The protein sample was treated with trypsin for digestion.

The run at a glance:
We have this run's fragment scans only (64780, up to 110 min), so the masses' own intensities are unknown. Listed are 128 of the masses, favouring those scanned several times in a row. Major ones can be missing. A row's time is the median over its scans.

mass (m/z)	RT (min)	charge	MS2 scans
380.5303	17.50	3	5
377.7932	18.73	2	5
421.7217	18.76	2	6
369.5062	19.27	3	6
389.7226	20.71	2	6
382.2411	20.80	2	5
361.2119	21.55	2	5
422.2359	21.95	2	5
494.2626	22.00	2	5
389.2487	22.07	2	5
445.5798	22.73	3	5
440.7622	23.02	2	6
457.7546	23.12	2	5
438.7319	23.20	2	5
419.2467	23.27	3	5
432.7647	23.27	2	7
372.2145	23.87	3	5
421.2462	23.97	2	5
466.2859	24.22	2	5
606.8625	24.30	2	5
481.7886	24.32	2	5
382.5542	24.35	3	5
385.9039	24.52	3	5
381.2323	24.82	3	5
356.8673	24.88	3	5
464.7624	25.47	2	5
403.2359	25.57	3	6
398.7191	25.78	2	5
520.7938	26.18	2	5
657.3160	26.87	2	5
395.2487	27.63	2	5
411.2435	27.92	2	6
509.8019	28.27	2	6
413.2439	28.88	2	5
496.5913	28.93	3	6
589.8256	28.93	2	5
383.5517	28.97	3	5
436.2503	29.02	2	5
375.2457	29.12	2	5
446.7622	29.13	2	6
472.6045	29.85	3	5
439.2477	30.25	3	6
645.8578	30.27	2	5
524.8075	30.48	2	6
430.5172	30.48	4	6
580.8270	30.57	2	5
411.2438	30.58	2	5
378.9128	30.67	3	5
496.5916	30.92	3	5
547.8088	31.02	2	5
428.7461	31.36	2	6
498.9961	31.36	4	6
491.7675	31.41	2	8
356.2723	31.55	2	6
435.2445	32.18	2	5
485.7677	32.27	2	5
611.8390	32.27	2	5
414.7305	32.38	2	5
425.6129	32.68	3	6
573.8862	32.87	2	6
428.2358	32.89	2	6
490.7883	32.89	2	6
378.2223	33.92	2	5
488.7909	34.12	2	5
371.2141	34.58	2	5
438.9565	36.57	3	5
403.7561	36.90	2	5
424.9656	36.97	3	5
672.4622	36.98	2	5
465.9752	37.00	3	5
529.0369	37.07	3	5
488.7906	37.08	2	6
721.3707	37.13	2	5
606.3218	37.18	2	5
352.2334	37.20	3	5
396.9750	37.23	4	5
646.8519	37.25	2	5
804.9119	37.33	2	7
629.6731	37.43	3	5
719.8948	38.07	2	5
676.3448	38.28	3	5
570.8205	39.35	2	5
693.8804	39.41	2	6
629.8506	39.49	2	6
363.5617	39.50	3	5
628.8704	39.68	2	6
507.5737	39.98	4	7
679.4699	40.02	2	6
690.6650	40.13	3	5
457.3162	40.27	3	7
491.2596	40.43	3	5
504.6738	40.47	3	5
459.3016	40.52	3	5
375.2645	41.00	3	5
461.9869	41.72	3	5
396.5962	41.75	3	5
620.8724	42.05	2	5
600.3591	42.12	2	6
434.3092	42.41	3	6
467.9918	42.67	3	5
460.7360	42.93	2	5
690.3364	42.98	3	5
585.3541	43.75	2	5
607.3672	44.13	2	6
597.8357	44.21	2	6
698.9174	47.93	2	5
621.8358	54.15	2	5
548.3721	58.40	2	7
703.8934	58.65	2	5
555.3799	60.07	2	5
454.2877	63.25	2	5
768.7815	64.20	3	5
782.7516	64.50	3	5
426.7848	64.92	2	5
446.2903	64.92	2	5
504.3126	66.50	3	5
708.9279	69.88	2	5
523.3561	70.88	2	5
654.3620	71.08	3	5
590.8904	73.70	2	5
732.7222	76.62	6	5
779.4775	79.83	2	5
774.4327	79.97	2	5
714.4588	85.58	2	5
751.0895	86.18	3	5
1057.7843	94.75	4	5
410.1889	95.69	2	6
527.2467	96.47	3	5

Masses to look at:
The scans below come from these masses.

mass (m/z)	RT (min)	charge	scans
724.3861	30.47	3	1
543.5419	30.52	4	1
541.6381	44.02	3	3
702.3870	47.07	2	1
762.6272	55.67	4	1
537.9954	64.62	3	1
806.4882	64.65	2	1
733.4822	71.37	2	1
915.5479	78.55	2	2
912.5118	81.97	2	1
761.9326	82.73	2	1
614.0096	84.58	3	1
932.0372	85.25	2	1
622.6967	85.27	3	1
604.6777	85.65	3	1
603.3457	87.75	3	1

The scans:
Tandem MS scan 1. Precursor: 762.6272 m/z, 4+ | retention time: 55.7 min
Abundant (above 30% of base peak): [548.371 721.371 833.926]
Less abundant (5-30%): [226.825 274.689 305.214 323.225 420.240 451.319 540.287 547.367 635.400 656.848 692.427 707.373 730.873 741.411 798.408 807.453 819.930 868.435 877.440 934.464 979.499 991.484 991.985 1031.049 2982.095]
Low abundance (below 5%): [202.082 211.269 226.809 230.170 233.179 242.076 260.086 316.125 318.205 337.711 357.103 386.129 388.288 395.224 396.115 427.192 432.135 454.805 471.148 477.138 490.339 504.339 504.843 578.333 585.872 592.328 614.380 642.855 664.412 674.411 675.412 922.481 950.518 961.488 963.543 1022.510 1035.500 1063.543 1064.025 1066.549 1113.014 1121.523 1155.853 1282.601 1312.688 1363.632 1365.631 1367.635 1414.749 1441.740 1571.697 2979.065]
Explained peaks:
y1 +K(+304.21)	451.319
y2 +P	548.371
y2^2	274.689
y3 +S	635.400
y3^2	318.205
y4 +G	692.427
y5 +N(+0.98)	807.453
y6 +D	922.481
y7 +G	979.499
b1 +(+304.21)-D	420.240
b3 +VR	675.412
b8^2	592.328
b9 +E	1312.688
b9^2	656.848
b10 +E	1441.740
b10^2	721.371
b12^2 +PG	798.408
b13^2 +A	833.926
b14^2 +S	877.440
b15^2 +N	934.464
b16^2 +N	991.484
y4-H2O	674.411
y4-H2O^2	337.711
y5-H2O^2	395.224
y7-H2O	961.488
y11-H2O	1363.632
b14-H2O^2	868.435
internal SN	202.082
internal SGD-H2O	242.076
internal SGD	260.086
internal SNN	316.125
internal PGASN	427.192
cleaved tag	305.214
b16^2 M+1	991.985
Interpretation: (+304.21)-DVRPPAGWEEPGASNNSGDN(+0.98)GSPK(+304.21), confident

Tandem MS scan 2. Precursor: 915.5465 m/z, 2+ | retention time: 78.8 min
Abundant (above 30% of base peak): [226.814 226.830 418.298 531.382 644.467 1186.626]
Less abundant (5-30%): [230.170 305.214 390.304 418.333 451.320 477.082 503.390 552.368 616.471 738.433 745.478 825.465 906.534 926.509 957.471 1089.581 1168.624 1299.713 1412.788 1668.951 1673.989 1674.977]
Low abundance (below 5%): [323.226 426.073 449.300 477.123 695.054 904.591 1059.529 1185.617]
Explained peaks:
y1 +K(+304.21)	451.320
y2 +T	552.368
y4 +GE	738.433
y5 +S	825.465
y6 +T	926.509
y7 +Y	1089.581
y8 +P	1186.626
y9 +L	1299.713
y10 +L	1412.788
b1 +(+304.21)-L	418.298
b2 +L	531.382
b3 +L	644.467
b5 +PY	904.591
y8-H2O	1168.624
a1	390.304
a2	503.390
a3	616.471
precursor-H2O^2	906.534
cleaved tag	305.214
Interpretation: (+304.21)-LLLPYTSGETK(+304.21), confident

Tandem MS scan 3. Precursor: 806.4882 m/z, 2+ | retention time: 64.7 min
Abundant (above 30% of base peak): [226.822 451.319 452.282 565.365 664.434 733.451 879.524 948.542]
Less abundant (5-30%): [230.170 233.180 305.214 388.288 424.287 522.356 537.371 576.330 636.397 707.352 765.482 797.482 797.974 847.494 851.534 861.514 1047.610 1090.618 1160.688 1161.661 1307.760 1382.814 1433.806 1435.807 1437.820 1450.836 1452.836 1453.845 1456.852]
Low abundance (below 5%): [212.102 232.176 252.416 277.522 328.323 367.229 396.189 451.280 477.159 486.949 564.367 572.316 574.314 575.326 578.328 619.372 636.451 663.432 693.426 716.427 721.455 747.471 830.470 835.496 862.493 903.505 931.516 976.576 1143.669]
Explained peaks:
y1 +K(+304.21)	451.319
y2 +A	522.356
y3 +N	636.397
y4 +P	733.451
y4^2	367.229
y5 +N	847.494
y6 +T	948.542
y7 +V	1047.610
y8 +I	1160.688
b1 +(+304.21)-F	452.282
b2 +I	565.365
b3 +V	664.434
b4 +T	765.482
b5 +N	879.524
b6 +P	976.576
b7 +N	1090.618
b8 +A	1161.661
y3-NH3	619.372
y4-NH3	716.427
y5-NH3	830.470
y6-NH3	931.516
b4-H2O	747.471
b5-H2O	861.514
b5-NH3	862.493
a1	424.287
a2	537.371
a5	851.534
precursor-H2O^2	797.482
precursor-NH3^2	797.974
internal NP	212.102
cleaved tag	305.214
Interpretation: (+304.21)-FIVTNPNAK(+304.21), confident

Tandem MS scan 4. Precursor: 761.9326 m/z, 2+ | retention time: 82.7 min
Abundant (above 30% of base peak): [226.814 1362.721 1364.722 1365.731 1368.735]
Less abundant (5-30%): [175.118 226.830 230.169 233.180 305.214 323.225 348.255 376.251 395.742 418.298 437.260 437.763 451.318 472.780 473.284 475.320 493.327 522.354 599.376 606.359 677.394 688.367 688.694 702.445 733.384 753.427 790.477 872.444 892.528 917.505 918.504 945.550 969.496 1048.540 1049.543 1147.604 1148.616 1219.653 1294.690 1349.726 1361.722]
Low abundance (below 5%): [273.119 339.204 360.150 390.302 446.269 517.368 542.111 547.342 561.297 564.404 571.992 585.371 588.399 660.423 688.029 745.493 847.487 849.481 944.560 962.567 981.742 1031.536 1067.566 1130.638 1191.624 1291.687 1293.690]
Explained peaks:
y1 +R	175.118
y5	561.297
y7 +TA	733.384
y9 +AL	917.505
y10 +M	1048.540
y11 +V	1147.604
b1 +(+304.21)-A	376.251
b2 +V	475.320
b3 +M	606.359
b4 +A	677.394
b5 +L	790.477
b7 +TA	962.567
y2-NH3	273.119
y3-NH3	360.150
b7-H2O	944.560
a1	348.255
precursor-NH3^2	753.427
cleaved tag	305.214
Interpretation: (+304.21)-AVMALTALASDR, confident

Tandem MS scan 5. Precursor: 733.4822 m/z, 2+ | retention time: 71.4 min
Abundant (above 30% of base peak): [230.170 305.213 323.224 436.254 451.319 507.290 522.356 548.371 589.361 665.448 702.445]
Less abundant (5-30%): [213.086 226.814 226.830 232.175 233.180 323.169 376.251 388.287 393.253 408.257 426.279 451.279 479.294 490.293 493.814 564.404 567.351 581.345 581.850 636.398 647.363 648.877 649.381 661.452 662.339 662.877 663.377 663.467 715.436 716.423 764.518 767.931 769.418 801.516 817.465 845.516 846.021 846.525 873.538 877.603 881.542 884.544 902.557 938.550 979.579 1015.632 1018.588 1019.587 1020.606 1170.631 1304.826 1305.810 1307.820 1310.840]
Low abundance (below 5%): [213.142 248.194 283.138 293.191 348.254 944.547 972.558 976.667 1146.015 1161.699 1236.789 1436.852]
Explained peaks:
y1 +K(+304.21)	451.319
y2 +L	564.404
y3 +T	665.448
y4 +V	764.518
y5 +I	877.603
y6 +V	976.667
b1 +(+304.21)-A	376.251
b2 +N	490.293
b3 +V	589.361
b4 +I	702.445
b5 +V	801.516
b6 +T	902.557
b7 +L	1015.632
b6-H2O	884.544
a1	348.254
cleaved tag	305.213
Interpretation: (+304.21)-ANVIVTLK(+304.21), confident

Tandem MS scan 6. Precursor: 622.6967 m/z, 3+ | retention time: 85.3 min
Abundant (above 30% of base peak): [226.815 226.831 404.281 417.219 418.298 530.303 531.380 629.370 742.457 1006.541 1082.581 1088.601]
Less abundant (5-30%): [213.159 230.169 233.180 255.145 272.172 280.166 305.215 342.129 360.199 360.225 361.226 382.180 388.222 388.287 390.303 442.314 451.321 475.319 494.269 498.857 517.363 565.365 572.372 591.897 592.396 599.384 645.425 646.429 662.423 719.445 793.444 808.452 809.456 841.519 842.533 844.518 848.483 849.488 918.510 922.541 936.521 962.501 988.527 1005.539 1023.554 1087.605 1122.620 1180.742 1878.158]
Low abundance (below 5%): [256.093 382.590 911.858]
Explained peaks:
y3 +GQR	360.199
y4 +G	417.219
y5 +L	530.303
y6 +V	629.370
y7 +L	742.457
y8 +V	841.519
b1 +(+304.21)-L	418.298
b2 +L	531.380
b3 +M	662.423
b4 +G	719.445
b5 +E	848.483
a1	390.303
cleaved tag	305.215
b5 M+1	849.488
Interpretation: (+304.21)-LLMGESSVLVLGGQR at M+3, confident

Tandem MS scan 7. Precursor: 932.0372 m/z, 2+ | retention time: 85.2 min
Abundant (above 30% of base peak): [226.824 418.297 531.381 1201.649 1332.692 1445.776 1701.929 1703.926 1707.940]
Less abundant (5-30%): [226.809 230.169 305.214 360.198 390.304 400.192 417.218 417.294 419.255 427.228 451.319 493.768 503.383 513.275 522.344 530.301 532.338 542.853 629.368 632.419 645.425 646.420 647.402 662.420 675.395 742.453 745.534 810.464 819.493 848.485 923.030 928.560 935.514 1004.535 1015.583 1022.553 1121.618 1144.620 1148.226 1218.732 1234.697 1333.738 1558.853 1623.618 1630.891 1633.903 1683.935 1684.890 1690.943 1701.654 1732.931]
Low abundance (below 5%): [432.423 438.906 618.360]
Explained peaks:
y3 +GQR	360.198
y4 +G	417.218
y5 +L	530.301
y6 +V	629.368
y7 +L	742.453
y9 +SV	928.560
y10 +S	1015.583
y11 +E	1144.620
y12 +G	1201.649
y13 +M	1332.692
y14 +L	1445.776
b1 +(+304.21)-L	418.297
b2 +L	531.381
b3 +M	662.420
b5 +GE	848.485
b6 +S	935.514
b7 +S	1022.553
b8 +V	1121.618
b9 +L	1234.697
y4-NH3	400.192
y5-NH3	513.275
b7-H2O	1004.535
a1	390.304
a2	503.383
precursor-H2O^2	923.030
cleaved tag	305.214
Interpretation: (+304.21)-LLMGESSVLVLGGQR, confident

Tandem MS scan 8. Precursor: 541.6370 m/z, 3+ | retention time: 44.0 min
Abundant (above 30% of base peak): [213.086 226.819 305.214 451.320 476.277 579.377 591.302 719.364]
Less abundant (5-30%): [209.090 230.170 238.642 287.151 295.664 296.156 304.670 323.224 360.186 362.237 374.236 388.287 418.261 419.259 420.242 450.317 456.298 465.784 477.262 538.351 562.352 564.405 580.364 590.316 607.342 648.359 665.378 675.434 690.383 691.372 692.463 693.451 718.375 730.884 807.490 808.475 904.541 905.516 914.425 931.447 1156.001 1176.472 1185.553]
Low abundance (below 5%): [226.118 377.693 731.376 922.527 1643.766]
Explained peaks:
y1 +K(+304.21)	451.320
y2 +Q	579.377
y3 +I	692.463
y4 +D	807.490
y5 +P	904.541
b1 +(+304.21)-G	362.237
b2 +N	476.277
b3 +N(+0.98)	591.302
b4 +Q	719.364
b6 +PD	931.447
y2-NH3	562.352
y3-NH3	675.434
b6-NH3	914.425
a4	691.372
internal PD	213.086
internal QP	226.118
cleaved tag	305.214
Interpretation: (+304.21)-GNN(+0.98)QPDIQK(+304.21), leaning; alternatively (+304.21)-GN(+0.98)NQPDIQK(+304.21), doubtful; alternatively (+304.21)-GNNQ(+0.98)PDIQK(+304.21), doubtful
Same sequence; the site is what is uncertain.

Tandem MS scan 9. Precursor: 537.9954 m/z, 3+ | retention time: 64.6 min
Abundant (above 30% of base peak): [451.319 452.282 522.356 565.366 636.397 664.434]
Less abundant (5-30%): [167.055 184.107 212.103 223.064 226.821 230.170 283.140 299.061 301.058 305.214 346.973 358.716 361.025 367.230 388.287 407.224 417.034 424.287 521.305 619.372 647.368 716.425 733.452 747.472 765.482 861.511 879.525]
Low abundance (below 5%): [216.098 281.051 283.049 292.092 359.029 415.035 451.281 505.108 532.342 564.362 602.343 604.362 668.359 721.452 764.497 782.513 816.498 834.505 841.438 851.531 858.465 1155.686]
Same neutral mass as scan 3, in a different charge state and at about the same time. Recurring here: that scan's b3, b4, b5, y1, y2, y3, y4 and y4^2.
Explained peaks:
y1 +K(+304.21)	451.319
y2 +A	522.356
y3 +N	636.397
y4 +P	733.452
y4^2	367.230
b1 +(+304.21)-F	452.282
b2 +I	565.366
b3 +V	664.434
b4 +T	765.482
b5 +N	879.525
y3-NH3	619.372
y4-NH3	716.425
y4-NH3^2	358.716
b4-H2O	747.472
b5-H2O	861.511
a1	424.287
a5	851.531
internal NP-CO	184.107
internal NP	212.103
internal TN	216.098
internal PNA	283.140
cleaved tag	305.214
Interpretation: (+304.21)-FIVTNPNAK(+304.21), confident

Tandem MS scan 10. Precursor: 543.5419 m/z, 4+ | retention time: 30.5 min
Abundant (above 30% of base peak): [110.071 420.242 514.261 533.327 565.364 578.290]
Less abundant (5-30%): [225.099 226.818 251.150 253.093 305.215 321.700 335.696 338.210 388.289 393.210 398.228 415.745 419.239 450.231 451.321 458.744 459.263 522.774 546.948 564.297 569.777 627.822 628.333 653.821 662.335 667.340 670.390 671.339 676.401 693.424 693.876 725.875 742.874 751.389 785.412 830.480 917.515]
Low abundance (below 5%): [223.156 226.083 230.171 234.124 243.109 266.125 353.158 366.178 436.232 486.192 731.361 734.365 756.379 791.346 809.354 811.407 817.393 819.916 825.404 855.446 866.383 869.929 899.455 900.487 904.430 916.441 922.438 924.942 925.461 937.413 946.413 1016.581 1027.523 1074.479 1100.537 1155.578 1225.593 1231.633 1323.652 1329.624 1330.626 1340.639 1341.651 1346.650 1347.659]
Explained peaks:
y1 +K(+304.21)	451.321
y2 +N	565.364
y3 +Q	693.424
y4 +H	830.480
y4^2	415.745
y5 +S	917.515
y5^2	459.263
y6 +V	1016.581
y9^2 +NQQ	693.876
y10^2 +D	751.389
y11^2 +H	819.916
y11^3	546.948
b1 +(+304.21)-D	420.242
b2 +I	533.327
b3 +H	670.390
b3^2	335.696
b4 +D	785.412
b4^2	393.210
b5 +N	899.455
b5^2	450.231
b6 +Q	1027.523
b6^2	514.261
b7 +Q	1155.578
b7^2	578.290
b8^2 +V	627.822
b9^2 +S	671.339
y3-NH3	676.401
y5-NH3	900.487
y10-NH3^2	742.874
y11-NH3^2	811.407
b7-NH3^2	569.777
b9-H2O	1323.652
b9-H2O^2	662.335
b10-NH3^2	731.361
internal IH-CO	223.156
internal SH	225.099
internal NQ	243.109
internal IH	251.150
internal HD	253.093
internal HQ	266.125
internal SHQ	353.158
internal IHD	366.178
internal DNQQ	486.192
imm H	110.071
cleaved tag	305.215
Interpretation: (+304.21)-DIHDNQQVSHQNK(+304.21), confident

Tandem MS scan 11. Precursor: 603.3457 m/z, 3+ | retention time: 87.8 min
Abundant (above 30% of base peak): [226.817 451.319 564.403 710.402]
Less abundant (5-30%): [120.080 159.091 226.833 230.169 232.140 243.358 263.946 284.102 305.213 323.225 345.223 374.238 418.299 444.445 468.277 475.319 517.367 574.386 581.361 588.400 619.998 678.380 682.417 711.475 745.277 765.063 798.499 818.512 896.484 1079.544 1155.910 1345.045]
Explained peaks:
y1 +K(+304.21)	451.319
y2 +L	564.403
y3 +F	711.475
y4 +S	798.499
b1 +(+304.21)-Y	468.277
b2 +L	581.361
b3 +E	710.402
b4 +W	896.484
b6-H2O	1079.544
imm F	120.080
imm W	159.091
cleaved tag	305.213
Interpretation: (+304.21)-YLEWNSFLK(+304.21), confident

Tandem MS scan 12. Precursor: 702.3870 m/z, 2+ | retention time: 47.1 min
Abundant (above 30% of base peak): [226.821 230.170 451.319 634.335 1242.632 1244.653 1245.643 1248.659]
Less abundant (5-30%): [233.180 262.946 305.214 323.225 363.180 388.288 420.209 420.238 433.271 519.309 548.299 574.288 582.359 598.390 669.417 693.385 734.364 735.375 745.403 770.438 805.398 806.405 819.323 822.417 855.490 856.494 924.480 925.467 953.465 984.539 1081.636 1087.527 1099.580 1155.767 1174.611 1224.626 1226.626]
Explained peaks:
y1 +K(+304.21)	451.319
y2 +M	582.359
y4 +TS	770.438
y6 +VD	984.539
b1 +(+304.21)-D	420.238
b2 +V	519.309
b3 +D	634.335
b4 +T	735.375
b5 +S	822.417
b6 +M	953.465
precursor-H2O^2	693.385
cleaved tag	305.214
Interpretation: (+304.21)-DVDTSMK(+304.21), confident

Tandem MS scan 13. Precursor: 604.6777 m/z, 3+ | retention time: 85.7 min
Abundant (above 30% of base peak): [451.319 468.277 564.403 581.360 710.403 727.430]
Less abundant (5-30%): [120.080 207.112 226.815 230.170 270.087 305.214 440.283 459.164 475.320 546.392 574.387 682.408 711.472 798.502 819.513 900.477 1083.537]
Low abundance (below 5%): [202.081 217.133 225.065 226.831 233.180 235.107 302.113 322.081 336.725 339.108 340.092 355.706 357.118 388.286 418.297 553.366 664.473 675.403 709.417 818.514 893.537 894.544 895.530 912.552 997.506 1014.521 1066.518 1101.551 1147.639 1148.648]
Compared with scan 11, this peptide measures about 4.00 Da heavier. Recurring here: scan 11's b1, b2, b3, y1, y2, y3 and y4. Moved by the same mass: scan 11's b4 to 900.477.
Explained peaks:
y1 +K(+304.21)	451.319
y2 +L	564.403
y3 +F	711.472
y4 +S	798.502
y5 +N	912.552
b1 +(+304.21)-Y	468.277
b2 +L	581.360
b3 +E	710.403
b4 +W(+3.99)	900.477
b5 +N	1014.521
b6 +S	1101.551
y2-H2O	546.392
b6-H2O	1083.537
a1	440.283
a2	553.366
a3	682.408
internal NS	202.081
internal SF-CO	207.112
internal SF	235.107
imm F	120.080
cleaved tag	305.214
Interpretation: (+304.21)-YLEW(+3.99)NSFLK(+304.21), fairly confident

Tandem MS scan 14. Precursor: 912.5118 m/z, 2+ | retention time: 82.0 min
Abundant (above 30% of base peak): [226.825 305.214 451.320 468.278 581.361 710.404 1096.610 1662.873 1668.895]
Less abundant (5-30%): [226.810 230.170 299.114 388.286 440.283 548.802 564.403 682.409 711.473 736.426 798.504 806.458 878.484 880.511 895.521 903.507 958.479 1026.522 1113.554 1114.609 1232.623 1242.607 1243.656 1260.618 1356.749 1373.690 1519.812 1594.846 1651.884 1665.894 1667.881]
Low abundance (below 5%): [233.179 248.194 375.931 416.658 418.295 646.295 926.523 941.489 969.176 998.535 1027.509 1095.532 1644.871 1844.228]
Compared with scan 11, the neutral mass is about 15.99 Da heavier. Shared peaks include that scan's b1, b2, b3, y1, y2, y3 and y4.
Explained peaks:
y1 +K(+304.21)	451.320
y2 +L	564.403
y3 +F	711.473
y4 +S	798.504
y7 +EW(+15.99)N	1243.656
y8 +L	1356.749
b1 +(+304.21)-Y	468.278
b2 +L	581.361
b3 +E	710.404
b5 +W(+15.99)N	1026.522
b6 +S	1113.554
b7 +F	1260.618
y5-NH3	895.521
y6-H2O	1096.610
b7-H2O	1242.607
a1	440.283
a3	682.409
a7	1232.623
precursor-H2O^2	903.507
cleaved tag	305.214
Interpretation: (+304.21)-YLEW(+15.99)NSFLK(+304.21), leaning

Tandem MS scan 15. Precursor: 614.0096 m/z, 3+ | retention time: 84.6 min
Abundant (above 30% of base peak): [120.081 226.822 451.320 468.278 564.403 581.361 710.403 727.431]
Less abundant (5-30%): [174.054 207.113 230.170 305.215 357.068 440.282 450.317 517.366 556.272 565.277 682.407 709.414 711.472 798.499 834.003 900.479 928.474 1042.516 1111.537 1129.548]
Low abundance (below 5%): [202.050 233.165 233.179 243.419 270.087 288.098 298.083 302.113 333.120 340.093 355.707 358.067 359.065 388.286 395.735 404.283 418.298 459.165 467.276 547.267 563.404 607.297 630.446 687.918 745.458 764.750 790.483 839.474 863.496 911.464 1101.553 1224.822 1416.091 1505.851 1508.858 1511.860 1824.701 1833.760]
Relative to scan 11, the neutral mass is about 31.99 Da heavier. Shared peaks include scan 11's b1, b2, b3, y1, y2, y3 and y4. Moved by the same mass: scan 11's b4 to 928.474.
Explained peaks:
y1 +K(+304.21)	451.320
y2 +L	564.403
y3 +F	711.472
y4 +S	798.499
b1 +(+304.21)-Y	468.278
b2 +L	581.361
b3 +E	710.403
b4 +W(+31.99)	928.474
b5 +N	1042.516
b6 +S	1129.548
b6-H2O	1111.537
a1	440.282
a3	682.407
a4	900.479
a6	1101.553
internal W(+31.99)N	333.120
imm F	120.081
cleaved tag	305.215
Interpretation: (+304.21)-YLEW(+31.99)NSFLK(+304.21), fairly confident

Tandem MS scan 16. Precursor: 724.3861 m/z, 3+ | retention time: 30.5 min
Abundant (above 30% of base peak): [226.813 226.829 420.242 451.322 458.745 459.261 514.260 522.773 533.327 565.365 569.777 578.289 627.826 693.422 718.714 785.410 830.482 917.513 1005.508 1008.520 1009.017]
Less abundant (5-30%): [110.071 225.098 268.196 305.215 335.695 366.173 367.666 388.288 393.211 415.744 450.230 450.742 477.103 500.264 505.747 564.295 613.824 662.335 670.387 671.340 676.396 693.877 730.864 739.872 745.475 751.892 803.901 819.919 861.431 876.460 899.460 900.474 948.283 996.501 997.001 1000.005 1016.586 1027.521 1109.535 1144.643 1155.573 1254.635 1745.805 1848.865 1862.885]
Same neutral mass as scan 10, in a different charge state and at about the same time. Recurring here: that scan's y3, y4, y4^2, y5, y5^2, y6, y9^2 and y11^2.
Explained peaks:
y1 +K(+304.21)	451.322
y2 +N	565.365
y3 +Q	693.422
y4 +H	830.482
y4^2	415.744
y5 +S	917.513
y5^2	459.261
y6 +V	1016.586
y7 +Q	1144.643
y9^2 +NQ	693.877
y11^2 +HD	819.919
y12^2 +I	876.460
b1 +(+304.21)-D	420.242
b2 +I	533.327
b3 +H	670.387
b3^2	335.695
b4 +D	785.410
b4^2	393.211
b5 +N	899.460
b5^2	450.230
b6 +Q	1027.521
b6^2	514.260
b7 +Q	1155.573
b7^2	578.289
b8 +V	1254.635
b8^2	627.826
b9^2 +S	671.340
b10^2 +H	739.872
b11^2 +Q	803.901
y3-NH3	676.396
b6-NH3^2	505.747
b7-NH3^2	569.777
b9-H2O^2	662.335
b10-H2O^2	730.864
precursor-NH3^3	718.714
internal SH	225.098
imm H	110.071
cleaved tag	305.215
Interpretation: (+304.21)-DIHDNQQVSHQNK(+304.21), confident

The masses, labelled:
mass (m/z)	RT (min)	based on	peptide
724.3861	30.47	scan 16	(+304.21)-DIHDNQQVSHQNK(+304.21)
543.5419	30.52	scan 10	(+304.21)-DIHDNQQVSHQNK(+304.21)
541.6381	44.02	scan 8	(+304.21)-GNN(+0.98)QPDIQK(+304.21) (site uncertain)
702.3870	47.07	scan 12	(+304.21)-DVDTSMK(+304.21)
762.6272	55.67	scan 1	(+304.21)-DVRPPAGWEEPGASNNSGDN(+0.98)GSPK(+304.21)
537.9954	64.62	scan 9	(+304.21)-FIVTNPNAK(+304.21)
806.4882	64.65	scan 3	(+304.21)-FIVTNPNAK(+304.21)
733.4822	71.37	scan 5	(+304.21)-ANVIVTLK(+304.21)
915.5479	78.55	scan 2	(+304.21)-LLLPYTSGETK(+304.21)
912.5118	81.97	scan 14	(+304.21)-YLEW(+15.99)NSFLK(+304.21) (uncertain)
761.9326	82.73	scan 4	(+304.21)-AVMALTALASDR
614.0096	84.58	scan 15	(+304.21)-YLEW(+31.99)NSFLK(+304.21)
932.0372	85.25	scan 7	(+304.21)-LLMGESSVLVLGGQR
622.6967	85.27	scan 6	(+304.21)-LLMGESSVLVLGGQR at M+3
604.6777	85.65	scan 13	(+304.21)-YLEW(+3.99)NSFLK(+304.21)
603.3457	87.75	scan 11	(+304.21)-YLEWNSFLK(+304.21)